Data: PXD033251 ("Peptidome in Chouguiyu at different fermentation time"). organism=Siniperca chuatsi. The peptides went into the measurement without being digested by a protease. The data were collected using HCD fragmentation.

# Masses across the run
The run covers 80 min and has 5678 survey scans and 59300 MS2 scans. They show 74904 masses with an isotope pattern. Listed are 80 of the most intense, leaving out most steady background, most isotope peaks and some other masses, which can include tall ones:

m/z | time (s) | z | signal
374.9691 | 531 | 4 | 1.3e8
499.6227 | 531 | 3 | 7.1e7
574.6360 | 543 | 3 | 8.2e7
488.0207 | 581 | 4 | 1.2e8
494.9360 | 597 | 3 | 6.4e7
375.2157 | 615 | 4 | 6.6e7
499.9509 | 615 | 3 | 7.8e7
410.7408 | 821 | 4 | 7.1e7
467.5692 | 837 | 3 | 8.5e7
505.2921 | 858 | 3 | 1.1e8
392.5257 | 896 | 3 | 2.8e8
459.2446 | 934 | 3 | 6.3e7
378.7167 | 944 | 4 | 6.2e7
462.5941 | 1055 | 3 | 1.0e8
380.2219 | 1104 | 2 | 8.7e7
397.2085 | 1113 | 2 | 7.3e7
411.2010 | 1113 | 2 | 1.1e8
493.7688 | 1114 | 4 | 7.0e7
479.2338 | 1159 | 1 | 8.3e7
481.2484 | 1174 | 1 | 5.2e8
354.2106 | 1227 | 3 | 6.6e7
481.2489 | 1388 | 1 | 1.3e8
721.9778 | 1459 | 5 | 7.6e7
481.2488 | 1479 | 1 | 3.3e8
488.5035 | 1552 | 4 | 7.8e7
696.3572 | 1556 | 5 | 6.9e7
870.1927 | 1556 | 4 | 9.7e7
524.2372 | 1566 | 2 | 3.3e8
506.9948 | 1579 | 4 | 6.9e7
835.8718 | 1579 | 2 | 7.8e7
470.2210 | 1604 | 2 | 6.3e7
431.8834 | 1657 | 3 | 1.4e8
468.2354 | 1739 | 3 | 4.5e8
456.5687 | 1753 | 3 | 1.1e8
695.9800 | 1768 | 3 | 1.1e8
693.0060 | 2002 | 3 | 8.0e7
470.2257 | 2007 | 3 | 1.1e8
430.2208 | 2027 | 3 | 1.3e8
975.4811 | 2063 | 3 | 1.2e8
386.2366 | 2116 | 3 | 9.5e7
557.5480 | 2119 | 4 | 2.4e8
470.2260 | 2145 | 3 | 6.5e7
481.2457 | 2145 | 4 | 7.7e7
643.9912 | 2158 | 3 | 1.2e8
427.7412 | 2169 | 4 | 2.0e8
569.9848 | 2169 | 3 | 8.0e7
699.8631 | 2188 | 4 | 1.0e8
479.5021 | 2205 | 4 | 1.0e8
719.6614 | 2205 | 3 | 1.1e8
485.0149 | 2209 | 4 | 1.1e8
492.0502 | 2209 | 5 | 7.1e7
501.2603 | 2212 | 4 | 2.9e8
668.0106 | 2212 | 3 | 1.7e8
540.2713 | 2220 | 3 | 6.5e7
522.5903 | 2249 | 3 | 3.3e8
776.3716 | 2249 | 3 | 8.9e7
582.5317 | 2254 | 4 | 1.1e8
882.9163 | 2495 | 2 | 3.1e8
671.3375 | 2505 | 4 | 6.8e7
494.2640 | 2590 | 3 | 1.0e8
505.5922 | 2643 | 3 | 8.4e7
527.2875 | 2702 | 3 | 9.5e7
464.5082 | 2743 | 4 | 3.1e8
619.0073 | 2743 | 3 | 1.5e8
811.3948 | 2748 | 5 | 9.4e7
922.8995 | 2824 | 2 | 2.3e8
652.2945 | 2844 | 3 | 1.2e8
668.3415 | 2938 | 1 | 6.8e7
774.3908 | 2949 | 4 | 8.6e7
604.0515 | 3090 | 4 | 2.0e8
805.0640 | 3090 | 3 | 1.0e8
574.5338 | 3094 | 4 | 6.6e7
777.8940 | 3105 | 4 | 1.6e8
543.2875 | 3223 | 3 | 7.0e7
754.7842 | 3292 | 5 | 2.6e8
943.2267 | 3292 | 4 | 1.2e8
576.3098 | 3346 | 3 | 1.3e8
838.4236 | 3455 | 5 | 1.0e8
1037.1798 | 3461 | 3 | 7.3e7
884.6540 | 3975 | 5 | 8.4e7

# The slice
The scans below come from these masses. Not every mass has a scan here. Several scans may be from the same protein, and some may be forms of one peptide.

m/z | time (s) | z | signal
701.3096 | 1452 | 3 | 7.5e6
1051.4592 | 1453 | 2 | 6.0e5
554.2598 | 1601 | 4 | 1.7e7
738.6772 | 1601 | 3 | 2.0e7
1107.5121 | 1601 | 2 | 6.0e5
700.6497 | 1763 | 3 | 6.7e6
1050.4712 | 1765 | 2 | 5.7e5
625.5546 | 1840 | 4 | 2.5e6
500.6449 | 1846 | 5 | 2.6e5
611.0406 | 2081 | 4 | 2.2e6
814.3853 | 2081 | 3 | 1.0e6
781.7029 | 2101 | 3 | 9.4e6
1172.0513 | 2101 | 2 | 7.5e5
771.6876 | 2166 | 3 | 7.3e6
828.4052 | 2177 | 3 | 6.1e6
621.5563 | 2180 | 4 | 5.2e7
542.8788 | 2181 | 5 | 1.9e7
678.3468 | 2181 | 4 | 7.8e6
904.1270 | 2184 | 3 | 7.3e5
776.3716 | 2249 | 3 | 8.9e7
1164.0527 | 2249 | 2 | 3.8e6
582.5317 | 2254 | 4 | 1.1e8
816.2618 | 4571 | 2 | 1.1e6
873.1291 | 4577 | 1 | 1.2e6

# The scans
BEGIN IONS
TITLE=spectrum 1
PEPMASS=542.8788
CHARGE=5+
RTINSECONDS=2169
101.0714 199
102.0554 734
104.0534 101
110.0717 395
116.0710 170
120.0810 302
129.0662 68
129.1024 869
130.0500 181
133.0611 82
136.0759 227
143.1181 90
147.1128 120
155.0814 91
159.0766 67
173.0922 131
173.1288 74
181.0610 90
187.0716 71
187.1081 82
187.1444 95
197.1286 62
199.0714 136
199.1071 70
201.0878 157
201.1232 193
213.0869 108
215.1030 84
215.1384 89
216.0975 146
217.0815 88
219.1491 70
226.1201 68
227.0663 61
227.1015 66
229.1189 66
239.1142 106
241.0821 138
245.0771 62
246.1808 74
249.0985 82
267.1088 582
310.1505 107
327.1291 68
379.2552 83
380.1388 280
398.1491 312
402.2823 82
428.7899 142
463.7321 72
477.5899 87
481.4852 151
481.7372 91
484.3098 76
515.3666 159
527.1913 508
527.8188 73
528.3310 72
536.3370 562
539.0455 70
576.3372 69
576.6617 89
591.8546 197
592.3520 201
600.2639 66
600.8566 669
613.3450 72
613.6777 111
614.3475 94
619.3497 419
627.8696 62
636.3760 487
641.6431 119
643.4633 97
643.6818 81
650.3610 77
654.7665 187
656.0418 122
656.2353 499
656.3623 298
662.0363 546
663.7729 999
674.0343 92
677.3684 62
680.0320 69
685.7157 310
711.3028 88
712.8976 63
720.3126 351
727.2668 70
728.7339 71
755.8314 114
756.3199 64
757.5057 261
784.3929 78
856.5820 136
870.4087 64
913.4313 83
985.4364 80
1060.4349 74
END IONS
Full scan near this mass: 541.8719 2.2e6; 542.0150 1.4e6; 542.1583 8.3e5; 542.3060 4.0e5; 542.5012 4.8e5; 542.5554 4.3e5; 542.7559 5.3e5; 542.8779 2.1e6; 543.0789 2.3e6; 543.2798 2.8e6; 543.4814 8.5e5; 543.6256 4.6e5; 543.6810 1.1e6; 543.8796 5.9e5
First choice: HEMEEAQERADIAESQVNKLRVK - 0.99
Fragment matches: imm(Q) 101.0714, imm(E) 102.0554, imm(M) 104.0534, imm(H) 110.0717, y1-H2O+ 129.1024, y1+ 147.1128, internal AD-CO 159.0766, internal EA-CO 173.0922, internal AD 187.0716, internal ES-H2O 199.0714, internal EA 201.0878, internal DI-CO 201.1232, internal SQ 216.0975, internal ES 217.0815, internal DI 229.1189, a2+ 239.1142, y2+ 246.1808, b2-H2O+ 249.0985, b2+ 267.1088, y6++ 379.2552, b3-H2O+ 380.1388, b3+ 398.1491, y3+ 402.2823, y7++ 428.7899, y8-NH3++ 484.3098, y4+ 515.3666, b4+ 527.1913, y9-NH3++ 527.8188, y9++ 536.3370, y15+++ 576.3372, y10-H2O++ 591.8546, y10-H2O++ M+1 592.3520, y10++ 600.8566, y16+++ 619.3497, y11++ 636.3760, y5+ 643.4633, b11-H2O++ 654.7665, b5+ 656.2353, y17+++ 662.0363, b11++ 663.7729, y18+++ 685.7157, b12-H2O++ 711.3028, b12++ 720.3126, b6+ 727.2668, y19+++ 728.7339, b13++ 755.8314, y6+ 757.5057

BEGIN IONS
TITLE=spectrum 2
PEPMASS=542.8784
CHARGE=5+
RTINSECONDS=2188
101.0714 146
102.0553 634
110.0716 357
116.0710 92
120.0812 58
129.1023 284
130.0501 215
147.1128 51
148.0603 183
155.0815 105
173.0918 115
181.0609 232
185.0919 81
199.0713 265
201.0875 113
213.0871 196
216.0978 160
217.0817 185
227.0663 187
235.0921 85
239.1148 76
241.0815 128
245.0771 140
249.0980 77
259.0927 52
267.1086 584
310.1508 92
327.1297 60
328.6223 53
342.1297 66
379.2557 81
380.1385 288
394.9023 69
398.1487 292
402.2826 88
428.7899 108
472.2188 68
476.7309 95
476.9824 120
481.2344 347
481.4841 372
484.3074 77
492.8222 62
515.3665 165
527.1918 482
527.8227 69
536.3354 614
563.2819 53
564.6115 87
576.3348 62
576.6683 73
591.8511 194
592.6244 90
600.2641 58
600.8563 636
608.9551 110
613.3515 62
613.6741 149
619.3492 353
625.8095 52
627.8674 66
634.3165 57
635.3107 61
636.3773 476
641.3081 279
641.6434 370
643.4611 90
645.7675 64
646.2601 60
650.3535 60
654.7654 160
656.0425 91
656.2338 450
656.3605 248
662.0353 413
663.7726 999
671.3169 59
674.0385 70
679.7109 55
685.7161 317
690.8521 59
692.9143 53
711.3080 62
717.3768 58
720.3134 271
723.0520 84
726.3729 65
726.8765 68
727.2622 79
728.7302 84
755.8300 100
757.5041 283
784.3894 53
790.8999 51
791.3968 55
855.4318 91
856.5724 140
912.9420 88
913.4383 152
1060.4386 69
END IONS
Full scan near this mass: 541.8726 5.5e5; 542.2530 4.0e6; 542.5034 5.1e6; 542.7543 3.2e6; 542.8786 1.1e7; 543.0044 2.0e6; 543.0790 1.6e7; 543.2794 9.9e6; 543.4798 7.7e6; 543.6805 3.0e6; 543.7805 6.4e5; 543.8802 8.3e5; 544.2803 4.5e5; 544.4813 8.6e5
Same precursor as scan 1 and at about the same time. Recurring here: that scan's y9++, y10++, y11++, y15+++, y16+++, y17+++, y18+++ and y19+++.
First choice: HEMEEAQERADIAESQVNKLRVK - 0.99
Fragment matches: imm(Q) 101.0714, imm(E) 102.0553, imm(H) 110.0716, y1-H2O+ 129.1023, y1+ 147.1128, internal EA-CO 173.0918, internal ES-H2O 199.0713, internal EA 201.0875, internal SQ 216.0978, internal ES 217.0817, a2+ 239.1148, internal EE-H2O 241.0815, b2-H2O+ 249.0980, internal EE 259.0927, b2+ 267.1086, b5++ 328.6223, y6++ 379.2557, b3-H2O+ 380.1385, b3+ 398.1487, y3+ 402.2826, y7++ 428.7899, y8-NH3++ 484.3074, y8++ 492.8222, y4+ 515.3665, b4+ 527.1918, y9-NH3++ 527.8227, y9++ 536.3354, y15+++ 576.3348, y15+++ M+1 576.6683, y10-H2O++ 591.8511, y10++ 600.8563, y16+++ 619.3492, y11-NH3++ 627.8674, y11++ 636.3773, y5+ 643.4611, b11-H2O++ 654.7654, b5+ 656.2338, y17+++ 662.0353, b11++ 663.7726, y18+++ 685.7161, y12++ 692.9143, b12-H2O++ 711.3080, b12++ 720.3134, y19+++ 728.7302, b13++ 755.8300, y6+ 757.5041, y7+ 856.5724

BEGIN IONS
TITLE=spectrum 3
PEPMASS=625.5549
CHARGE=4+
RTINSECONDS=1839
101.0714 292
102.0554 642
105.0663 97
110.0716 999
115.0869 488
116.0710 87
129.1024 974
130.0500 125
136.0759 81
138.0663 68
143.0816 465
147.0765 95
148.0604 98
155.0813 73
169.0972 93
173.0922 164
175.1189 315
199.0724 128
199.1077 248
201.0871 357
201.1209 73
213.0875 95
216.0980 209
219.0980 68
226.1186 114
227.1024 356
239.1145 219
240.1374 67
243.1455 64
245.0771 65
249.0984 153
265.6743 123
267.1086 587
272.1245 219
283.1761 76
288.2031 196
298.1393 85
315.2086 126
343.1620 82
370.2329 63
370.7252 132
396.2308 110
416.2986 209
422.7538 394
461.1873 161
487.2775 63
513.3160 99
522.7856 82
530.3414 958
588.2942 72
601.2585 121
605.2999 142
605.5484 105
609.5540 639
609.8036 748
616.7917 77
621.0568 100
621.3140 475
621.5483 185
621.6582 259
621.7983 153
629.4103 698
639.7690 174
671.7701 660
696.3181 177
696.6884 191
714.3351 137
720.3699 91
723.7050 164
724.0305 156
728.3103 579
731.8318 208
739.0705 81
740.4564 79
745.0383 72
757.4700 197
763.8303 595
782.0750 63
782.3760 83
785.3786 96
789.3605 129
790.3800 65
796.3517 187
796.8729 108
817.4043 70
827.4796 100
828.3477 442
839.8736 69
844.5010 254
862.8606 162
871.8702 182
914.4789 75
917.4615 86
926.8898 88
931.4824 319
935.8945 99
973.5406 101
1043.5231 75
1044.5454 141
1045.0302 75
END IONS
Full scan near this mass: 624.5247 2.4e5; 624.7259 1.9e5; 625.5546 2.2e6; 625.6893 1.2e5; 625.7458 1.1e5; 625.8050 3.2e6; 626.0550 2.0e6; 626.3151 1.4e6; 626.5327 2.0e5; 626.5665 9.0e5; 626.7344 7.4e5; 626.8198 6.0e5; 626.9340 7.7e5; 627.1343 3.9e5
First choice: HEM[Oxidation]EEAQERADIAESQVNKLR - 0.99
Fragment matches: imm(Q) 101.0714, imm(E) 102.0554, imm(H) 110.0716, internal EA-CO 173.0922, y1+ 175.1189, internal EA 201.0871, internal SQ 216.0980, a2+ 239.1145, internal NK 243.1455, b2-H2O+ 249.0984, y4++ 265.6743, b2+ 267.1086, y2+ 288.2031, y5++ 315.2086, y6-NH3++ 370.7252, y3+ 416.2986, y7++ 422.7538, y8++ 487.2775, y4-NH3+ 513.3160, y4+ 530.3414, prec-CH4SO++++ 609.5540, prec-CH4SO++++ M+1 609.8036, prec-H2O++++ 621.0568, y5+ 629.4103, b11++ 671.7701, b12++ 728.3103, y19+++ 745.0383, y6+ 757.4700, b13++ 763.8303, y7-NH3+ 827.4796, b14++ 828.3477, y7+ 844.5010, b15-H2O++ 862.8606, b15++ 871.8702, y16++ 914.4789, b16-H2O++ 926.8898, b16++ 935.8945, y8+ 973.5406, y18++ 1043.5231

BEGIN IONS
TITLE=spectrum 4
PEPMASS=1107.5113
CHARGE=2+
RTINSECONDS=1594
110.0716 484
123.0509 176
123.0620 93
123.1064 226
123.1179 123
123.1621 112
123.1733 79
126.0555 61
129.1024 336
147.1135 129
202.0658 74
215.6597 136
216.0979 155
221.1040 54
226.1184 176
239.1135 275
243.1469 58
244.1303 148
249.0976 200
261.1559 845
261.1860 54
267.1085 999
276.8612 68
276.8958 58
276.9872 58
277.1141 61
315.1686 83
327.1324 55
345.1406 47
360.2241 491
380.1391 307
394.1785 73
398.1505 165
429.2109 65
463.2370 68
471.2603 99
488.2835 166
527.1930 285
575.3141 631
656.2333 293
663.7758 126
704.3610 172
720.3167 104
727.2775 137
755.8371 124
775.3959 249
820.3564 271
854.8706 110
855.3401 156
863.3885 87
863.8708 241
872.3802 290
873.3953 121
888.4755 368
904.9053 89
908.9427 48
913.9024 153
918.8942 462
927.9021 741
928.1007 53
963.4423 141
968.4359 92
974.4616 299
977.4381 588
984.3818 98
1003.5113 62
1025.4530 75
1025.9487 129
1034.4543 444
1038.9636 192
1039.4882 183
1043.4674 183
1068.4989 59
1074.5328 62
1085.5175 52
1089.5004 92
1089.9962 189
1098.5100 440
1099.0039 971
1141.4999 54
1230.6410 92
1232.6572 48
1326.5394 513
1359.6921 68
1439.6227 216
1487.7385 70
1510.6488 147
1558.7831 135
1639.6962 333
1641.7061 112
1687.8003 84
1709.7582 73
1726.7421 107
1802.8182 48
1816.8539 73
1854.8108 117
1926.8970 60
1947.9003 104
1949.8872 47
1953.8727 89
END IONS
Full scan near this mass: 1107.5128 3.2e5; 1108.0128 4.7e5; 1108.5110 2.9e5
Relative to scan 2, the neutral mass is about 496.35 Da lighter. Recurring here: that scan's b2+, b3+, b4+, b5+, b11++, b12++, b13++ and y1+. Shifted by that mass: that scan's y6+ to 261.1559 (y2+ here), y7+ to 360.2241 (y3+ here).
First choice: HEMEEAQERADIAESQVNK - 0.99
Fragment matches: imm(H) 110.0716, y1-H2O+ 129.1024, y1+ 147.1135, internal SQ 216.0979, a2+ 239.1135, y2-H2O+ 243.1469, y2-NH3+ 244.1303, b2-H2O+ 249.0976, y2+ 261.1559, b2+ 267.1085, internal SQV 315.1686, internal ESQ-H2O 327.1324, internal ESQ 345.1406, y3+ 360.2241, b3-H2O+ 380.1391, b3+ 398.1505, internal SQVN 429.2109, y4-NH3+ 471.2603, y4+ 488.2835, b4+ 527.1930, y5+ 575.3141, b5+ 656.2333, b11++ 663.7758, y6+ 704.3610, b12++ 720.3167, b6+ 727.2775, b13++ 755.8371, y7+ 775.3959, b14++ 820.3564, b15-H2O++ 854.8706, b7+ 855.3401, b15++ 863.8708, y8+ 888.4755, y16++ 908.9427, b16-H2O++ 918.8942, b16++ 927.9021, b17-H2O++ 968.4359, y17++ 974.4616, b17++ 977.4381, b8+ 984.3818, y9+ 1003.5113, b18-H2O++ 1025.4530, b18-NH3++ 1025.9487, b18++ 1034.4543, y18++ 1038.9636, y10+ 1074.5328, prec-H2O++ 1098.5100, prec-NH3++ 1099.0039, y11+ 1230.6410, b11+ 1326.5394, y12+ 1359.6921, b12+ 1439.6227, y13+ 1487.7385, b13+ 1510.6488, y14+ 1558.7831, b14+ 1639.6962, y15+ 1687.8003, b15+ 1726.7421, y16+ 1816.8539, b16+ 1854.8108, y17+ 1947.9003, b17+ 1953.8727

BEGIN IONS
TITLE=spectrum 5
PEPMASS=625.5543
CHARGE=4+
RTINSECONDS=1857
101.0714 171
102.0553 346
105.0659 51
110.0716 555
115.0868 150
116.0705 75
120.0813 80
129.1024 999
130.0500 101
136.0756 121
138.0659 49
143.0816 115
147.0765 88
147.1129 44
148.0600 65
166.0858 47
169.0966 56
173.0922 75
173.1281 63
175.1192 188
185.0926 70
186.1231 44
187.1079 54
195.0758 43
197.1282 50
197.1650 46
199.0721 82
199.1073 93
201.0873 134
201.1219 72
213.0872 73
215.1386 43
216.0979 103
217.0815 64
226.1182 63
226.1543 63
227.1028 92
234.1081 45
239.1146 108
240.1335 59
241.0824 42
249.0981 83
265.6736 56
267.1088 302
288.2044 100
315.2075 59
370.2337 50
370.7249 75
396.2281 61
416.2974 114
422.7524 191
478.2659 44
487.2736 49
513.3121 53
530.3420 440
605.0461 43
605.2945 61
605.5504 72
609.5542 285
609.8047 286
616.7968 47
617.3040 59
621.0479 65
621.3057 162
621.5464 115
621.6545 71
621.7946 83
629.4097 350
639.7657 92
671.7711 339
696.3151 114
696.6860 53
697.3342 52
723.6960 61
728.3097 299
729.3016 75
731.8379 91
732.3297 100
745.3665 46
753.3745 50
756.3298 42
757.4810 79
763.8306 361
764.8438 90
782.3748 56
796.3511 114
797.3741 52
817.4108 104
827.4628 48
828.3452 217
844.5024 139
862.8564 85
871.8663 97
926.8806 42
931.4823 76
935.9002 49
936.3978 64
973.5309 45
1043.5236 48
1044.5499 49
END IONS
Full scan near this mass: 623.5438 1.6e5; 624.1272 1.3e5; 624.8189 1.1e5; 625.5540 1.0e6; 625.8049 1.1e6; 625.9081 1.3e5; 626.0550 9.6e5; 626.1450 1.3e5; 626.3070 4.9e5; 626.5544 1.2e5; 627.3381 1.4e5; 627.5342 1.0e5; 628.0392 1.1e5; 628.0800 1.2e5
The same precursor as scan 3 and at about the same time. Shared peaks include scan 3's y4++, y5+, y5++, y7+, y7++, y8+, y8++ and y18++.
First choice: HEM[Oxidation]EEAQERADIAESQVNKLR - 0.99
Fragment matches: imm(Q) 101.0714, imm(E) 102.0553, imm(H) 110.0716, internal EA-CO 173.0922, y1+ 175.1192, internal ES-H2O 199.0721, internal EA 201.0873, internal SQ 216.0979, internal ES 217.0815, a2+ 239.1146, b2-H2O+ 249.0981, y4++ 265.6736, b2+ 267.1088, y2+ 288.2044, y5++ 315.2075, y6-NH3++ 370.7249, y3+ 416.2974, y7++ 422.7524, y8-H2O++ 478.2659, y8++ 487.2736, y4-NH3+ 513.3121, y4+ 530.3420, prec-CH4SO++++ 609.5542, prec-CH4SO++++ M+1 609.8047, prec-H2O++++ 621.0479, y5+ 629.4097, b11++ 671.7711, b12++ 728.3097, b13++ 763.8306, y7-NH3+ 827.4628, b14++ 828.3452, y7+ 844.5024, b15-H2O++ 862.8564, b15++ 871.8663, b16-H2O++ 926.8806, b16++ 935.9002, b16++ M+1 936.3978, y8+ 973.5309, y18++ 1043.5236

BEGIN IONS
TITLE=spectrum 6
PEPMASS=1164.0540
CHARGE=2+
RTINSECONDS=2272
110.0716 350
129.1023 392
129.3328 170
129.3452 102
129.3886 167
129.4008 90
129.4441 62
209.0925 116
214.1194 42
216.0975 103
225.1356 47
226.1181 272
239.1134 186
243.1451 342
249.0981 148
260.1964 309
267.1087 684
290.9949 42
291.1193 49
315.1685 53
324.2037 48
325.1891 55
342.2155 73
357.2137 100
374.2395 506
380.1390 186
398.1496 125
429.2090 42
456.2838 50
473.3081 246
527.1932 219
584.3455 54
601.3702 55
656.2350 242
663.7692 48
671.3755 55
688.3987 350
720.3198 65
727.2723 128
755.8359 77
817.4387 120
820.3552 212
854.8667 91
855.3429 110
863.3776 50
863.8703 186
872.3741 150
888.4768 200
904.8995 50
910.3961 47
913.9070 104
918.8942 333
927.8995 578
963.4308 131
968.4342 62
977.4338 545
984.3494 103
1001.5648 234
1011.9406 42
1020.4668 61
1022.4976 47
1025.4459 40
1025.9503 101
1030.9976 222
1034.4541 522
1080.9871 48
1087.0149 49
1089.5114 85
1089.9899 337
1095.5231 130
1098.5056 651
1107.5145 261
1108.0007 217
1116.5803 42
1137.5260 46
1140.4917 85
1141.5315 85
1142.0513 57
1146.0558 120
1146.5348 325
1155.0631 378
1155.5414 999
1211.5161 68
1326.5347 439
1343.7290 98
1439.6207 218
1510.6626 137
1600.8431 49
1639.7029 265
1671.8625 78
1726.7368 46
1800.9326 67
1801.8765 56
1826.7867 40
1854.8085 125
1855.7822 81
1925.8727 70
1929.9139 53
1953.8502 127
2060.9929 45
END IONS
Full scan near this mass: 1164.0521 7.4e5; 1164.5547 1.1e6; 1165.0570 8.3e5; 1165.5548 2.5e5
Relative to scan 4, the neutral mass is about 113.09 Da heavier. Recurring here: that scan's b14++, b15+, b15++, b16+, b16++, b17+, b17++ and b18++. Moved by the same mass: scan 4's y1+ to 260.1964 (y2+ here), y2+ to 374.2395 (y3+ here), y3+ to 473.3081 (y4+ here), y4+ to 601.3702 (y5+ here), y5+ to 688.3987 (y6+ here).
First choice: HEMEEAQERADIAESQVNKL - 0.99
Fragment matches: imm(H) 110.0716, internal VN 214.1194, internal SQ 216.0975, a2+ 239.1134, internal NK 243.1451, b2-H2O+ 249.0981, y2+ 260.1964, b2+ 267.1087, internal SQV 315.1685, internal VNK 342.2155, y3-NH3+ 357.2137, y3+ 374.2395, b3-H2O+ 380.1390, b3+ 398.1496, internal SQVN 429.2090, y4-NH3+ 456.2838, y4+ 473.3081, b4+ 527.1932, y5-NH3+ 584.3455, y5+ 601.3702, b5+ 656.2350, b11++ 663.7692, y6-NH3+ 671.3755, y6+ 688.3987, b12++ 720.3198, b6+ 727.2723, b13++ 755.8359, y7+ 817.4387, b14++ 820.3552, b15-H2O++ 854.8667, b15++ 863.8703, y8+ 888.4768, b16-H2O++ 918.8942, b16++ 927.8995, b17-H2O++ 968.4342, b17++ 977.4338, y9+ 1001.5648, y18-NH3++ 1022.4976, b18-H2O++ 1025.4459, b18-NH3++ 1025.9503, y18++ 1030.9976, b18++ 1034.4541, y19-NH3++ 1087.0149, b19-H2O++ 1089.5114, b19-NH3++ 1089.9899, y19++ 1095.5231, b19++ 1098.5056, y10+ 1116.5803, prec-NH3++ 1155.5414, b10+ 1211.5161, b11+ 1326.5347, y12+ 1343.7290, b12+ 1439.6207, b13+ 1510.6626, y14+ 1600.8431, b14+ 1639.7029, y15+ 1671.8625, b15+ 1726.7368, b16+ 1854.8085, a17+ 1925.8727, b17+ 1953.8502, y18+ 2060.9929

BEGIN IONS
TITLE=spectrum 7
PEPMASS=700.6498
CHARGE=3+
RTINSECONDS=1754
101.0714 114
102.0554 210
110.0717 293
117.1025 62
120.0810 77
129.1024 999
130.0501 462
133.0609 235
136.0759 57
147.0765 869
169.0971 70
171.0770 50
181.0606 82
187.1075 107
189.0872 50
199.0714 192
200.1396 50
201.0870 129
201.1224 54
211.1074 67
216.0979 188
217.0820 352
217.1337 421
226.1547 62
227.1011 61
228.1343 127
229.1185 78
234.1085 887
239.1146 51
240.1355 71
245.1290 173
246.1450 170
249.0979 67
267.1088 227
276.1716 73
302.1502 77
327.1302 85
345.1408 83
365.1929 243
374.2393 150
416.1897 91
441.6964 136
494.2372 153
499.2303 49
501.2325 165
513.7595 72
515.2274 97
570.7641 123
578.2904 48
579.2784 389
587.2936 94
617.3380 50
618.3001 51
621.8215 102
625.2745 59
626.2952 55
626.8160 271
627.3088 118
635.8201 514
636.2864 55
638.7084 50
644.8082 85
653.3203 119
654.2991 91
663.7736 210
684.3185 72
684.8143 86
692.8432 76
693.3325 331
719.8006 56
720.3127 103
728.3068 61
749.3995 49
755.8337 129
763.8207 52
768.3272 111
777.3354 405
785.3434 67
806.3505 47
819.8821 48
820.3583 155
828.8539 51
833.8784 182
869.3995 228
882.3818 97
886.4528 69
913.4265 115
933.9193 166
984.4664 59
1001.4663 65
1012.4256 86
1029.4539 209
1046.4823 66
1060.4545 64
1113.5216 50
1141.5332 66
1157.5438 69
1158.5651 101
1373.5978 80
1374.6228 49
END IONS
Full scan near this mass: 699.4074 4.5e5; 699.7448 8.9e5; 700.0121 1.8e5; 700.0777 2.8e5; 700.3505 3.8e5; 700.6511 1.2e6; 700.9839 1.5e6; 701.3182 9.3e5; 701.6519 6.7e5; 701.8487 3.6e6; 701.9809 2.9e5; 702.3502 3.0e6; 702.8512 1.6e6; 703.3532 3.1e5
First choice: VQHEMEEAQERADIAESQ - 0.99
Fragment matches: imm(Q) 101.0714, imm(E) 102.0554, imm(H) 110.0717, y1-NH3+ 130.0501, y1+ 147.0765, a2+ 200.1396, b2-NH3+ 211.1074, y2-H2O+ 216.0979, y2-NH3+ 217.0820, b2+ 228.1343, y2+ 234.1085, y3-H2O+ 345.1408, b3+ 365.1929, b4+ 494.2372, y9-NH3++ 501.2325, b5+ 625.2745, b13-H2O++ 768.3272, b13++ 777.3354, b14++ 833.8784, b15++ 869.3995, b16++ 933.9193

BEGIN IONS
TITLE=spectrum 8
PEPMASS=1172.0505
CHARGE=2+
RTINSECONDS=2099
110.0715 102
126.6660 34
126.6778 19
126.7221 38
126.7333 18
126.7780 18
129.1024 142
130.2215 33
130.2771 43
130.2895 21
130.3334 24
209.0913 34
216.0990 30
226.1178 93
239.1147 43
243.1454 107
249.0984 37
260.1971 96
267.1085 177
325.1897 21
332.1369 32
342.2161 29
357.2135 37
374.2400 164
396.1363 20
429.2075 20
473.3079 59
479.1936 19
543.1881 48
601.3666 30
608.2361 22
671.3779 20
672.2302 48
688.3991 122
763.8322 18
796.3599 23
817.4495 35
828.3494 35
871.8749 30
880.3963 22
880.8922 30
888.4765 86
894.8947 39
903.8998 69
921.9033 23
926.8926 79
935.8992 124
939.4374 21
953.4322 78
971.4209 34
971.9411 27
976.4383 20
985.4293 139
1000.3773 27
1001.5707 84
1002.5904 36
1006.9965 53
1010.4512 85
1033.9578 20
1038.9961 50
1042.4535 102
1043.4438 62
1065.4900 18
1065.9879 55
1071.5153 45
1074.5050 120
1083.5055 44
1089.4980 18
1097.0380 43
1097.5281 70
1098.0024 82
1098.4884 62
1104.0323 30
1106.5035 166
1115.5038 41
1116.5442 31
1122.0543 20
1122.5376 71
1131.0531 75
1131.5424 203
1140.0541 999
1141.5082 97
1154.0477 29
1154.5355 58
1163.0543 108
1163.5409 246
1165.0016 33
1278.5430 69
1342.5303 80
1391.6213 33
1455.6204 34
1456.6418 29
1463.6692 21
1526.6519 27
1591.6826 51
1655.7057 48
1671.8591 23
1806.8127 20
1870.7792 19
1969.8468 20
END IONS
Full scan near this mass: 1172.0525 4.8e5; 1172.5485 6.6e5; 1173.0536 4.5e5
Relative to scan 6, this peptide measures about 15.99 Da heavier. Shared peaks include that scan's y3+, y4+, y5+, y6+, y7+, y8+, y9+ and y15+. Shifted by that mass: scan 6's b4+ to 543.1881, b5+ to 672.2302, b11+ to 1342.5303, b12+ to 1455.6204, b13+ to 1526.6519.
First choice: HEM[Oxidation]EEAQERADIAESQVNKL - 0.99
Fragment matches: imm(H) 110.0715, internal SQ 216.0990, a2+ 239.1147, internal NK 243.1454, b2-H2O+ 249.0984, y2+ 260.1971, b2+ 267.1085, internal VNK 342.2161, y3-NH3+ 357.2135, y3+ 374.2400, b3-H2O+ 396.1363, internal SQVN 429.2075, y4+ 473.3079, b4+ 543.1881, y5+ 601.3666, y6-NH3+ 671.3779, b5+ 672.2302, y6+ 688.3991, b13++ 763.8322, y7+ 817.4495, b14++ 828.3494, b15++ 871.8749, y8+ 888.4765, b16-H2O++ 926.8926, b16++ 935.8992, b17-H2O++ 976.4383, b17++ 985.4293, b8+ 1000.3773, y9+ 1001.5707, y18-CH4SO++ 1006.9965, y18++ 1038.9961, b18++ 1042.4535, b19++ 1106.5035, prec-CH4SO++ 1140.0541, prec-H2O++ 1163.0543, prec-NH3++ 1163.5409, b11-CH4SO+ 1278.5430, b11+ 1342.5303, b12-CH4SO+ 1391.6213, b12+ 1455.6204, b13+ 1526.6519, b14+ 1655.7057, y15+ 1671.8591, b16+ 1870.7792, b17+ 1969.8468

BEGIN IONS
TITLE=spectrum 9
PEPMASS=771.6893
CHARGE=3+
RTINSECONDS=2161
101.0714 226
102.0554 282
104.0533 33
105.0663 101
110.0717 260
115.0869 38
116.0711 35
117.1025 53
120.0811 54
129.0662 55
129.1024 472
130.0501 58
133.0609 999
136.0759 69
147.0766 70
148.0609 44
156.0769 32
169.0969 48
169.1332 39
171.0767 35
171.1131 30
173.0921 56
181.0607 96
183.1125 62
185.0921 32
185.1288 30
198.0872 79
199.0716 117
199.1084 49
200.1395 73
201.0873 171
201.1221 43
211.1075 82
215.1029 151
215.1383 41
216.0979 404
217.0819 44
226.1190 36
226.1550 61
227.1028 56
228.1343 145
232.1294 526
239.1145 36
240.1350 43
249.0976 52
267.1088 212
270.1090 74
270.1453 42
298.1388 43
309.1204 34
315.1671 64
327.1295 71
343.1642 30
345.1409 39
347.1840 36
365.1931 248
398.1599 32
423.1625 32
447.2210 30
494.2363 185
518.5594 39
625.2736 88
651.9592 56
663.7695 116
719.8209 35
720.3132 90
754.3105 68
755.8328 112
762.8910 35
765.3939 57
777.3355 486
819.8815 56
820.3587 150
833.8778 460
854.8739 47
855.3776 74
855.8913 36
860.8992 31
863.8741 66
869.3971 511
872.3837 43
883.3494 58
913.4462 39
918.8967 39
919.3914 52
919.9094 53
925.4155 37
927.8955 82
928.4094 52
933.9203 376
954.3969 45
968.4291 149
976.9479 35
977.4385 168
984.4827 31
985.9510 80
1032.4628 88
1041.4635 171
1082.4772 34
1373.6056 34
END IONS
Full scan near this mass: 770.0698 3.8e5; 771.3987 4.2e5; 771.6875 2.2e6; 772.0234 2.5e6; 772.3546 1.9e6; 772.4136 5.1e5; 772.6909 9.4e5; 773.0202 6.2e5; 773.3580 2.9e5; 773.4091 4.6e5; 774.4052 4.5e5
Against scan 7, this peptide measures about 213.12 Da heavier. The peaks in common include scan 7's b2+, b3+, b4+, b5+, b13++, b14++, b15++ and b16++. Moved by the same mass: scan 7's y2+ to 447.2210 (y4+ here).
First choice: VQHEMEEAQERADIAESQVN - 0.99
Fragment matches: imm(Q) 101.0714, imm(E) 102.0554, imm(M) 104.0533, imm(H) 110.0717, y1+ 133.0609, internal EA-CO 173.0921, internal IA 185.1288, internal SQ-H2O 198.0872, internal ES-H2O 199.0716, a2+ 200.1395, internal EA 201.0873, b2-NH3+ 211.1075, y2-NH3+ 215.1029, internal SQ 216.0979, internal ES 217.0819, b2+ 228.1343, y2+ 232.1294, internal HE-CO 239.1145, internal HE-H2O 249.0976, internal HE 267.1088, internal SQV 315.1671, internal ESQ-H2O 327.1295, y3-NH3+ 343.1642, internal ESQ 345.1409, b3-H2O+ 347.1840, b3+ 365.1931, y4+ 447.2210, b4+ 494.2363, b5+ 625.2736, b12++ 719.8209, b13++ 777.3355, b14++ 833.8778, b15++ 869.3971, b16++ 933.9203, b8+ 954.3969, b17-H2O++ 968.4291, b17++ 977.4385, b18-H2O++ 1032.4628, b18++ 1041.4635

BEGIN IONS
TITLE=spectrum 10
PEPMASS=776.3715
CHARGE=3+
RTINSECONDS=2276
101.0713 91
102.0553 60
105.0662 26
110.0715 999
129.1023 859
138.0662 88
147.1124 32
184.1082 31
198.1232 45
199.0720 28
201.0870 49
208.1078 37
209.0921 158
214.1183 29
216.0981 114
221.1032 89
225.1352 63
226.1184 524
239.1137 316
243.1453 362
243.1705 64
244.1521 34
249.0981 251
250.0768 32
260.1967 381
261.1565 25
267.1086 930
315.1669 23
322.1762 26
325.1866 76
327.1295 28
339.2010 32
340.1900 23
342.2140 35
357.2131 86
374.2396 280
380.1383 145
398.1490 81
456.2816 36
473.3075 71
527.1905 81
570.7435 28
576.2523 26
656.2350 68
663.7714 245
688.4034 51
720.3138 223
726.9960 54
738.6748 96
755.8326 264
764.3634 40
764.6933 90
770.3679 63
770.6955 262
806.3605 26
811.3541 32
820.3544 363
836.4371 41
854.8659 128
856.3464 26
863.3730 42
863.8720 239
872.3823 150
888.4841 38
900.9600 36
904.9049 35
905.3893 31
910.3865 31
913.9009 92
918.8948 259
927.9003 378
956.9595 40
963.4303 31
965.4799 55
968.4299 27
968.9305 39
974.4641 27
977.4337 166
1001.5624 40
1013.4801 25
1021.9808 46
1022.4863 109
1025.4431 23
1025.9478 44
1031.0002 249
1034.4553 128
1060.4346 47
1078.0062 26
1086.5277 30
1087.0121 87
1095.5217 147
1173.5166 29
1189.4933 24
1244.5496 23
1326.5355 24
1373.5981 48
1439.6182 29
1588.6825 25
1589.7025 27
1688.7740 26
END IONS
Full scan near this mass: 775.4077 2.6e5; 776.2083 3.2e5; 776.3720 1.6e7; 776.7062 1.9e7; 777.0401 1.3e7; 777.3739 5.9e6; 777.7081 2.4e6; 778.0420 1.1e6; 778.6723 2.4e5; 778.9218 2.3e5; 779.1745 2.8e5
The same neutral mass as scan 6, at another charge and at about the same time. Shared peaks include that scan's y2+, y3+, y4+, y6+, y8+, y9+, y18++ and y19++.
First choice: HEMEEAQERADIAESQVNKL - 0.99
Fragment matches: imm(Q) 101.0713, imm(E) 102.0553, imm(H) 110.0715, internal EA 201.0870, internal VN 214.1183, internal SQ 216.0981, a2+ 239.1137, internal NK 243.1453, y2-NH3+ 243.1705, b2-H2O+ 249.0981, y2+ 260.1967, b2+ 267.1086, internal SQV 315.1669, internal VNK 342.2140, y3-NH3+ 357.2131, y3+ 374.2396, b3-H2O+ 380.1383, b3+ 398.1490, y4-NH3+ 456.2816, y4+ 473.3075, b4+ 527.1905, b9++ 570.7435, b5+ 656.2350, b11++ 663.7714, y6+ 688.4034, b12++ 720.3138, b13++ 755.8326, prec-H2O+++ 770.3679, prec-NH3+++ 770.6955, b14-H2O++ 811.3541, b14++ 820.3544, y15++ 836.4371, b15-H2O++ 854.8659, b15++ 863.8720, y8+ 888.4841, y16++ 900.9600, b16-H2O++ 918.8948, b16++ 927.9003, y17-NH3++ 956.9595, y17++ 965.4799, b17-H2O++ 968.4299, b17-H2O++ M+1 968.9305, b17++ 977.4337, y9+ 1001.5624, y18-NH3++ 1022.4863, b18-H2O++ 1025.4431, b18-NH3++ 1025.9478, y18++ 1031.0002, b18++ 1034.4553, y19-NH3++ 1087.0121, y19++ 1095.5217, b11+ 1326.5355, b12+ 1439.6182

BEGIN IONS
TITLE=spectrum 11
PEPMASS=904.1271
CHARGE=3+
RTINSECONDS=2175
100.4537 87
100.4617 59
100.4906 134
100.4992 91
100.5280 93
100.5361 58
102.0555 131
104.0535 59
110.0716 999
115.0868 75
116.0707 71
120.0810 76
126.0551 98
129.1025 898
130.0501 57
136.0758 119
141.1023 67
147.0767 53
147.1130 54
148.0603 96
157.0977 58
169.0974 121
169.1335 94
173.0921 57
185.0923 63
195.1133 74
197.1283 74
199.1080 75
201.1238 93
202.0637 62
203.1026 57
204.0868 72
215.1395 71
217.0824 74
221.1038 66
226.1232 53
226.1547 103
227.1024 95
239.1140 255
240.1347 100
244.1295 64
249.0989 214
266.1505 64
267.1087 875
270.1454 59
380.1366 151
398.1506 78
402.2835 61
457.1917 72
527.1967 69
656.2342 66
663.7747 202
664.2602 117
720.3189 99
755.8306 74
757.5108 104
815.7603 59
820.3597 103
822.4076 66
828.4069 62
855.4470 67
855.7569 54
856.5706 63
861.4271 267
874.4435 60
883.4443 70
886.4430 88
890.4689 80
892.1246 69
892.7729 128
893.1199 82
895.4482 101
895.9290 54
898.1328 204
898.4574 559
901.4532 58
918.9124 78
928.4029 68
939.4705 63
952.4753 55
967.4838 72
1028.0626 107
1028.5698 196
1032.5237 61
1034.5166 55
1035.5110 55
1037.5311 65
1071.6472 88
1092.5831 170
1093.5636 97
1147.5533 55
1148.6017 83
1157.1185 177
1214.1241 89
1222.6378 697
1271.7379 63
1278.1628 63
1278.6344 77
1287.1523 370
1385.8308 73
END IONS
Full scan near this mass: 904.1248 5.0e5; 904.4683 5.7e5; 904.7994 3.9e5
Same neutral mass as scan 1, at another charge and at about the same time. Recurring here: scan 1's b4+, b5+, b11++, b12++, b13++, y1+, y3+ and y6+.
First choice: HEMEEAQERADIAESQVNKLRVK - 0.99
Fragment matches: imm(E) 102.0555, imm(M) 104.0535, imm(H) 110.0716, y1-H2O+ 129.1025, y1+ 147.1130, internal ES 217.0824, a2+ 239.1140, b2-H2O+ 249.0989, b2+ 267.1087, b3-H2O+ 380.1366, b3+ 398.1506, y3+ 402.2835, b4+ 527.1967, b5+ 656.2342, b11++ 663.7747, b12++ 720.3189, b13++ 755.8306, y6+ 757.5108, b14++ 820.3597, y7+ 856.5706, prec-H2O+++ 898.1328, prec-NH3+++ 898.4574, b16-H2O++ 918.9124, y18++ 1028.0626, y18++ M+1 1028.5698, y9+ 1071.6472, y19++ 1092.5831, y20-NH3++ 1148.6017, y20++ 1157.1185, y21-NH3++ 1214.1241, y21++ 1222.6378, y11+ 1271.7379, y22-H2O++ 1278.1628, y22-NH3++ 1278.6344, y22++ 1287.1523

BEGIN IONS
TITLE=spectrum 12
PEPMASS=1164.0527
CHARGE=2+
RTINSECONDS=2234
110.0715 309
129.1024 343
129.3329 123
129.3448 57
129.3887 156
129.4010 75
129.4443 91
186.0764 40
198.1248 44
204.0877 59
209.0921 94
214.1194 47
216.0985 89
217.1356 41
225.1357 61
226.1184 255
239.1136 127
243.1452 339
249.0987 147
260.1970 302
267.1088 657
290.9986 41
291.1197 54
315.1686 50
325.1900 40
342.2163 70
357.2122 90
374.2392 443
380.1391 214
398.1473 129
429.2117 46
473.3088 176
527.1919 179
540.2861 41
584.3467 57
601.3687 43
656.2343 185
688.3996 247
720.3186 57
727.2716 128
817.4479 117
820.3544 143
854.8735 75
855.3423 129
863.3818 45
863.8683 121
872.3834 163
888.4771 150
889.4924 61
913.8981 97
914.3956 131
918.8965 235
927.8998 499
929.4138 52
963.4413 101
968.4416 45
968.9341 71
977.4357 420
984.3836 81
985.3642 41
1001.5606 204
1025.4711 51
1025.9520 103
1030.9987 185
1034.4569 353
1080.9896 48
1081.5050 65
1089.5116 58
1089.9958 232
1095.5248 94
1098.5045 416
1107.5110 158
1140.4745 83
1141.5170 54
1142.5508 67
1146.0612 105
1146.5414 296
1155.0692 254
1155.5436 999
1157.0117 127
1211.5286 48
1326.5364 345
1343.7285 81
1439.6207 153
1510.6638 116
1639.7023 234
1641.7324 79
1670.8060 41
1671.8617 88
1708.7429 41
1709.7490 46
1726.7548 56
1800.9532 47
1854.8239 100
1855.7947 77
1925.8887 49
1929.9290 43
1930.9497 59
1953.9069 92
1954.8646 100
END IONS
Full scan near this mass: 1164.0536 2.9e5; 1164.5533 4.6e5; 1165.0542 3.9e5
Same neutral mass as scan 10, at another charge. Shared peaks include that scan's y2+, y3+, y4+, y6+, y8+, y9+, y18++ and y19++.
First choice: HEMEEAQERADIAESQVNKL - 0.99
Fragment matches: imm(H) 110.0715, internal VN 214.1194, internal SQ 216.0985, a2+ 239.1136, internal NK 243.1452, b2-H2O+ 249.0987, y2+ 260.1970, b2+ 267.1088, internal SQV 315.1686, internal VNK 342.2163, y3-NH3+ 357.2122, y3+ 374.2392, b3-H2O+ 380.1391, b3+ 398.1473, internal SQVN 429.2117, y4+ 473.3088, b4+ 527.1919, y5-NH3+ 584.3467, y5+ 601.3687, b5+ 656.2343, y6+ 688.3996, b12++ 720.3186, b6+ 727.2716, y7+ 817.4479, b14++ 820.3544, b15-H2O++ 854.8735, b15++ 863.8683, y8+ 888.4771, b16-H2O++ 918.8965, b16++ 927.8998, b17++ 977.4357, b8+ 984.3836, y9+ 1001.5606, b18-NH3++ 1025.9520, y18++ 1030.9987, b18++ 1034.4569, b19-NH3++ 1089.9958, y19++ 1095.5248, b19++ 1098.5045, b9+ 1140.4745, prec-NH3++ 1155.5436, b11+ 1326.5364, y12+ 1343.7285, b12+ 1439.6207, b13+ 1510.6638, b14+ 1639.7023, y15+ 1671.8617

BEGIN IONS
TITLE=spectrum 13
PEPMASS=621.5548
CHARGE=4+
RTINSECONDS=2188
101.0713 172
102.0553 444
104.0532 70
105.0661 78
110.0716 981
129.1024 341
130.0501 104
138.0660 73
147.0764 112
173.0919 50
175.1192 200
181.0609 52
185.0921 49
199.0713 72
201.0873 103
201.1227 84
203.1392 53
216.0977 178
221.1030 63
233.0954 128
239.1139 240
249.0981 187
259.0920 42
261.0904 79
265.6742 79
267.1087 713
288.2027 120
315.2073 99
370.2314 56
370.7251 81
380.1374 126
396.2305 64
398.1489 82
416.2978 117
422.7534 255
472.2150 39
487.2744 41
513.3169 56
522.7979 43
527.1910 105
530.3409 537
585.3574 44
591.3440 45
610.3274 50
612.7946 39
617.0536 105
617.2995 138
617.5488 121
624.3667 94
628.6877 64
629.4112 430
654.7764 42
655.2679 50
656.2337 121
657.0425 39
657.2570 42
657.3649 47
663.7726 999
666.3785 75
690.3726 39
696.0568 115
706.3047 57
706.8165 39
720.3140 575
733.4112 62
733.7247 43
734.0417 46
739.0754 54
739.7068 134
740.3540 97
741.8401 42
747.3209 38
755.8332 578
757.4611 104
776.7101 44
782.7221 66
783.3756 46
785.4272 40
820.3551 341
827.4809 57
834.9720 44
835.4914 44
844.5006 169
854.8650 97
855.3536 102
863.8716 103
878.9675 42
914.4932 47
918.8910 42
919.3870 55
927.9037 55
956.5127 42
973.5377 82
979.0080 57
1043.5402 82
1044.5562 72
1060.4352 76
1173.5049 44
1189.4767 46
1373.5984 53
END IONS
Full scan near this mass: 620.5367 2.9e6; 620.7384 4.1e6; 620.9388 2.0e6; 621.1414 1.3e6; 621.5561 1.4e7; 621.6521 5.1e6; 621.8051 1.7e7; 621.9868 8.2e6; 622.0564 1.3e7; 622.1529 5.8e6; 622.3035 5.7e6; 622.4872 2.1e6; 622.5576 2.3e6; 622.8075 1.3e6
Relative to scan 5, this peptide measures about 16.00 Da lighter. The peaks in common include that scan's y4+, y4++, y5+, y5++, y7+, y7++, y8+ and y8++. Shifted by that mass, divided by the ion's charge: that scan's b11++ to 663.7726, b12++ to 720.3140, b13++ to 755.8332, b14++ to 820.3551, b15++ to 863.8716.
First choice: HEMEEAQERADIAESQVNKLR - 0.99
Fragment matches: imm(Q) 101.0713, imm(E) 102.0553, imm(M) 104.0532, imm(H) 110.0716, internal EA-CO 173.0919, y1+ 175.1192, internal EA 201.0873, internal SQ 216.0977, internal EM-CO 233.0954, a2+ 239.1139, b2-H2O+ 249.0981, internal EE 259.0920, internal EM 261.0904, y4++ 265.6742, b2+ 267.1087, y2+ 288.2027, y5++ 315.2073, y6-NH3++ 370.7251, b3-H2O+ 380.1374, b3+ 398.1489, y3+ 416.2978, y7++ 422.7534, internal ERAD 472.2150, y8++ 487.2744, y4-NH3+ 513.3169, y9++ 522.7979, b4+ 527.1910, y4+ 530.3409, prec-H2O++++ 617.0536, prec-NH3++++ 617.2995, prec-NH3++++ M+1 617.5488, y5+ 629.4112, b5+ 656.2337, b11++ 663.7726, b12++ 720.3140, y19+++ 739.7068, b13-NH3++ 747.3209, b13++ 755.8332, y6+ 757.4611, y20+++ 782.7221, b14++ 820.3551, y7-NH3+ 827.4809, y7+ 844.5006, b15-H2O++ 854.8650, b15-NH3++ 855.3536, b15++ 863.8716, y15++ 878.9675, y16++ 914.4932, b16-H2O++ 918.8910, b16-NH3++ 919.3870, b16++ 927.9037, y8-NH3+ 956.5127, y8+ 973.5377, y17++ 979.0080

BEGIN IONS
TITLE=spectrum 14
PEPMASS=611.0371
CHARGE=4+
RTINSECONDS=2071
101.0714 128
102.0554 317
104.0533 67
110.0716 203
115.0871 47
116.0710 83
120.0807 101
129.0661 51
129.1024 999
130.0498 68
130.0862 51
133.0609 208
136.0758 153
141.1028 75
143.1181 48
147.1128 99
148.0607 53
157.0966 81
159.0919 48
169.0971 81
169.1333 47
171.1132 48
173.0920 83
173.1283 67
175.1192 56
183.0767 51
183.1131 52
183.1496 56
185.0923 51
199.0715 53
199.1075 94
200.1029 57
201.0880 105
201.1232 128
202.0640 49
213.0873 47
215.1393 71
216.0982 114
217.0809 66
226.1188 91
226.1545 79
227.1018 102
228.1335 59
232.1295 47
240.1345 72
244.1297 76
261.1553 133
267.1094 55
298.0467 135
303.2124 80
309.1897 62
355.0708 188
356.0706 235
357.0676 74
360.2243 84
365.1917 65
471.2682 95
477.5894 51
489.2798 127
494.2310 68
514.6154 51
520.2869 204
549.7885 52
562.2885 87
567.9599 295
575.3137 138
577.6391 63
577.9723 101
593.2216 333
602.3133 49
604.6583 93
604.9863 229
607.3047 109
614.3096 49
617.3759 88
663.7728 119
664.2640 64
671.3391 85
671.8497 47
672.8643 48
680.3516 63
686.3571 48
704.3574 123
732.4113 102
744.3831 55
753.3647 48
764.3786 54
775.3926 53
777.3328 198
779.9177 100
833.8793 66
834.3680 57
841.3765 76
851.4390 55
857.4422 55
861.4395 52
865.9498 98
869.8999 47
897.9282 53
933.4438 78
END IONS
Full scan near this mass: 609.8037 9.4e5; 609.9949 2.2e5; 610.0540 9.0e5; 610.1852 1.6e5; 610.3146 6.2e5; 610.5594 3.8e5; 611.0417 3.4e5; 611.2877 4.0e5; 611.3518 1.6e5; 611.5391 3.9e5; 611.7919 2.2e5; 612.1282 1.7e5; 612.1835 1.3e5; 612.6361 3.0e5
Against scan 9, this peptide measures about 128.07 Da heavier. Recurring here: that scan's b2+, b3+, b4+, b13++ and b14++.
First choice: VQHEMEEAQERADIAESQVNK - 0.90
Fragment matches: imm(Q) 101.0714, imm(E) 102.0554, imm(M) 104.0533, imm(H) 110.0716, y1-H2O+ 129.1024, y1-NH3+ 130.0862, y1+ 147.1128, b2+ 228.1335, y2-NH3+ 244.1297, y2+ 261.1553, y3+ 360.2243, b3+ 365.1917, b4+ 494.2310, y5+ 575.3137, y11-NH3++ 607.3047, y12-H2O++ 671.3391, y12++ 680.3516, y6+ 704.3574, y13++ 744.3831, y7+ 775.3926, b13++ 777.3328, b14++ 833.8793

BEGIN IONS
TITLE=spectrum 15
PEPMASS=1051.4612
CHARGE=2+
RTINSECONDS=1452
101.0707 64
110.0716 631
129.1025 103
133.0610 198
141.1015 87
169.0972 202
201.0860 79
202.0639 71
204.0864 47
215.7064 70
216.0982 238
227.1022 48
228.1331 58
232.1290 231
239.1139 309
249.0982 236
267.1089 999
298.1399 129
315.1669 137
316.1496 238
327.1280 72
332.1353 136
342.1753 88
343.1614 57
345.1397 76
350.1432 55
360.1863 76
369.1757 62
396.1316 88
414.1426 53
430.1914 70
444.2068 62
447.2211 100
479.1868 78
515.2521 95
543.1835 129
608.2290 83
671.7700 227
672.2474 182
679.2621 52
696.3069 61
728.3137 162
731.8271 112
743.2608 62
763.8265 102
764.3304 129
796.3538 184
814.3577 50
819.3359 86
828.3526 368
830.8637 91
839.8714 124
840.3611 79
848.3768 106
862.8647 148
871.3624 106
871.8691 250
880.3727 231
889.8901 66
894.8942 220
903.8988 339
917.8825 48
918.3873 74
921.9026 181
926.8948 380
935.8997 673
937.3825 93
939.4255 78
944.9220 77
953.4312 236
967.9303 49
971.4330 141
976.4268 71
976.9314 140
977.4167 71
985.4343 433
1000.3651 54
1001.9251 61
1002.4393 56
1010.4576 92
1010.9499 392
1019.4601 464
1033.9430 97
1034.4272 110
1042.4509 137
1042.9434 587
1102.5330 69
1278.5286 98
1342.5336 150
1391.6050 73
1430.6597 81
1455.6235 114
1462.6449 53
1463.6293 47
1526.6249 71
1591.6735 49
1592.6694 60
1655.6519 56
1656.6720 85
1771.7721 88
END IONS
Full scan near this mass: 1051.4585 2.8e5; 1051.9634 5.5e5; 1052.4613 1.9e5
Against scan 8, the neutral mass is about 241.18 Da lighter. Recurring here: scan 8's b11+, b12+, b13+, b13++, b14++, b15++, b16++ and b17++. Shifted by that mass: scan 8's y3+ to 133.0610 (y1+ here), y4+ to 232.1290 (y2+ here), y5+ to 360.1863 (y3+ here), y6+ to 447.2211 (y4+ here), y15+ to 1430.6597 (y13+ here).
First choice: HEM[Oxidation]EEAQERADIAESQVN - 0.99
Fragment matches: imm(Q) 101.0707, imm(H) 110.0716, y1+ 133.0610, internal EA 201.0860, internal SQ 216.0982, internal QV 228.1331, y2+ 232.1290, a2+ 239.1139, b2-H2O+ 249.0982, b2+ 267.1089, internal SQV 315.1669, internal ESQ-H2O 327.1280, y3-H2O+ 342.1753, y3-NH3+ 343.1614, internal ESQ 345.1397, b3-CH4SO+ 350.1432, y3+ 360.1863, b3-H2O+ 396.1316, b3+ 414.1426, y4-NH3+ 430.1914, internal ESQV 444.2068, y4+ 447.2211, b4-CH4SO+ 479.1868, b4+ 543.1835, b5-CH4SO+ 608.2290, b11++ 671.7700, b12++ 728.3137, b6+ 743.2608, b13++ 763.8265, b13++ M+1 764.3304, b14-H2O++ 819.3359, b14++ 828.3526, b15-H2O++ 862.8647, b15++ 871.8691, b16-H2O++ 926.8948, b16++ 935.8997, b17-H2O++ 976.4268, b17-NH3++ 976.9314, b17++ 985.4343, b8+ 1000.3651, prec-CH4SO++ 1019.4601, prec-H2O++ 1042.4509, prec-NH3++ 1042.9434, y10+ 1102.5330, b11-CH4SO+ 1278.5286, b11+ 1342.5336, y13+ 1430.6597, b12+ 1455.6235, b13+ 1526.6249

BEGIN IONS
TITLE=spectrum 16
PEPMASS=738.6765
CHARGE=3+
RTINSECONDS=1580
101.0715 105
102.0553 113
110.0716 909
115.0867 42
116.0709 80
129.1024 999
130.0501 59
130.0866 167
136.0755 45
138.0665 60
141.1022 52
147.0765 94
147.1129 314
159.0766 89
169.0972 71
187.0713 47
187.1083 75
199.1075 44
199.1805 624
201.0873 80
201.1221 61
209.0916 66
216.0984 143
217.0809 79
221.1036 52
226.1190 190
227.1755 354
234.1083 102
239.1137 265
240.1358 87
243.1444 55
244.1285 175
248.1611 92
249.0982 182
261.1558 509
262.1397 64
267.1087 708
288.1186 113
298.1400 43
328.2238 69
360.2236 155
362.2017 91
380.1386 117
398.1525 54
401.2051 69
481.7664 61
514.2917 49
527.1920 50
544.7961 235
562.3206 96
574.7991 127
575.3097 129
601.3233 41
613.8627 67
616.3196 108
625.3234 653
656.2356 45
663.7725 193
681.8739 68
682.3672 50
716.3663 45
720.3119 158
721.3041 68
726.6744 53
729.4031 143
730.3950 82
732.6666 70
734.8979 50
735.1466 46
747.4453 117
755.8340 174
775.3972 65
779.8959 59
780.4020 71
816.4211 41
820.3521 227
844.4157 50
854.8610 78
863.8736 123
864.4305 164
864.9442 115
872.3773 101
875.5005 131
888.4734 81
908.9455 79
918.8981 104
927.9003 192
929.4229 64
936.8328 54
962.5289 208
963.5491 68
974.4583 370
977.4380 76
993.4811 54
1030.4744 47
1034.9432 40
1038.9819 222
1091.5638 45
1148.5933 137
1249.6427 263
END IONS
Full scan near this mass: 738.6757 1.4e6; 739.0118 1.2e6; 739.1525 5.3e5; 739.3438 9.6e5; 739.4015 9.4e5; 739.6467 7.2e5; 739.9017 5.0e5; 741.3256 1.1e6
The same neutral mass as scan 4, in a different charge state and at about the same time. Recurring here: scan 4's y2+, y3+, y5+, y7+, y8+, y16++, y17++ and y18++.
First choice: HEMEEAQERADIAESQVNK - 0.99
Fragment matches: imm(Q) 101.0715, imm(E) 102.0553, imm(H) 110.0716, y1-H2O+ 129.1024, y1-NH3+ 130.0866, y1+ 147.1129, internal AD-CO 159.0766, internal AD 187.0713, internal EA 201.0873, internal SQ 216.0984, internal ES 217.0809, a2+ 239.1137, y2-H2O+ 243.1444, y2-NH3+ 244.1285, b2-H2O+ 249.0982, y2+ 261.1558, b2+ 267.1087, internal AES 288.1186, y3+ 360.2236, b3-H2O+ 380.1386, b3+ 398.1525, internal IAES 401.2051, b4+ 527.1920, y5+ 575.3097, b5+ 656.2356, b11++ 663.7725, b12++ 720.3119, prec-H2O+++ 732.6666, b13++ 755.8340, y7+ 775.3972, y14++ 779.8959, y14++ M+1 780.4020, b14++ 820.3521, y15++ 844.4157, b15-H2O++ 854.8610, b15++ 863.8736, y8+ 888.4734, y16++ 908.9455, b16-H2O++ 918.8981, b16++ 927.9003, y17++ 974.4583, b17++ 977.4380, y18-NH3++ 1030.4744, y18++ 1038.9819

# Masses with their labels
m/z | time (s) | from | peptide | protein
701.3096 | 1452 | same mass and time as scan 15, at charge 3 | HEM[Oxidation]EEAQERADIAESQVN | Fast skeletal muscle myosin heavy chain isoform 3 (G0YU50)
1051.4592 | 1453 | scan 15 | HEM[Oxidation]EEAQERADIAESQVN | Fast skeletal muscle myosin heavy chain isoform 3 (G0YU50)
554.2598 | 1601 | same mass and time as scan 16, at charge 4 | HEMEEAQERADIAESQVNK | Fast skeletal muscle myosin heavy chain isoform 3 (G0YU50)
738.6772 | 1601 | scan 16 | HEMEEAQERADIAESQVNK | Fast skeletal muscle myosin heavy chain isoform 3 (G0YU50)
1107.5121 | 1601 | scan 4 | HEMEEAQERADIAESQVNK | Fast skeletal muscle myosin heavy chain isoform 3 (G0YU50)
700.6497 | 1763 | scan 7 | VQHEMEEAQERADIAESQ | Fast skeletal muscle myosin heavy chain isoform 3 (G0YU50)
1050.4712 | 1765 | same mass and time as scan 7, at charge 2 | VQHEMEEAQERADIAESQ | Fast skeletal muscle myosin heavy chain isoform 3 (G0YU50)
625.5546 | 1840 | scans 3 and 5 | HEM[Oxidation]EEAQERADIAESQVNKLR | Fast skeletal muscle myosin heavy chain isoform 3 (G0YU50)
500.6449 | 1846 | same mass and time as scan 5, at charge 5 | HEM[Oxidation]EEAQERADIAESQVNKLR | Fast skeletal muscle myosin heavy chain isoform 3 (G0YU50)
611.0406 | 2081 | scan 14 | VQHEMEEAQERADIAESQVNK | Fast skeletal muscle myosin heavy chain isoform 3 (G0YU50)
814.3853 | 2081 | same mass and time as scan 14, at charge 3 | VQHEMEEAQERADIAESQVNK | Fast skeletal muscle myosin heavy chain isoform 3 (G0YU50)
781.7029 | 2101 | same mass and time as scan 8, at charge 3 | HEM[Oxidation]EEAQERADIAESQVNKL | Fast skeletal muscle myosin heavy chain isoform 3 (G0YU50)
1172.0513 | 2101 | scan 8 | HEM[Oxidation]EEAQERADIAESQVNKL | Fast skeletal muscle myosin heavy chain isoform 3 (G0YU50)
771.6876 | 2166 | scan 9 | VQHEMEEAQERADIAESQVN | Fast skeletal muscle myosin heavy chain isoform 3 (G0YU50)
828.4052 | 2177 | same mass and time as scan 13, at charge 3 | HEMEEAQERADIAESQVNKLR | Fast skeletal muscle myosin heavy chain isoform 3 (G0YU50)
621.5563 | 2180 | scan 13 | HEMEEAQERADIAESQVNKLR | Fast skeletal muscle myosin heavy chain isoform 3 (G0YU50)
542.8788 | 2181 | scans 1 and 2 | HEMEEAQERADIAESQVNKLRVK | Fast skeletal muscle myosin heavy chain isoform 3 (G0YU50)
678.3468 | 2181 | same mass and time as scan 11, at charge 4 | HEMEEAQERADIAESQVNKLRVK | Fast skeletal muscle myosin heavy chain isoform 3 (G0YU50)
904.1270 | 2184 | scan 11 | HEMEEAQERADIAESQVNKLRVK | Fast skeletal muscle myosin heavy chain isoform 3 (G0YU50)
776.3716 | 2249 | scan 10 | HEMEEAQERADIAESQVNKL | Fast skeletal muscle myosin heavy chain isoform 3 (G0YU50)
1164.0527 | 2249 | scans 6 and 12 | HEMEEAQERADIAESQVNKL | Fast skeletal muscle myosin heavy chain isoform 3 (G0YU50)
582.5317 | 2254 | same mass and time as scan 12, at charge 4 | HEMEEAQERADIAESQVNKL | Fast skeletal muscle myosin heavy chain isoform 3 (G0YU50)
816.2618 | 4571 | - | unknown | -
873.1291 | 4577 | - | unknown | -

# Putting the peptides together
- Scans 1, 2, 3, 4, 5, 6, 7, 8, 9, 10, 11, 12, 13, 14, 15 and 16: 8 peptides of Fast skeletal muscle myosin heavy chain isoform 3 (G0YU50, Siniperca chuatsi). These scans cover residues 1902-1926 of its 1937 residues.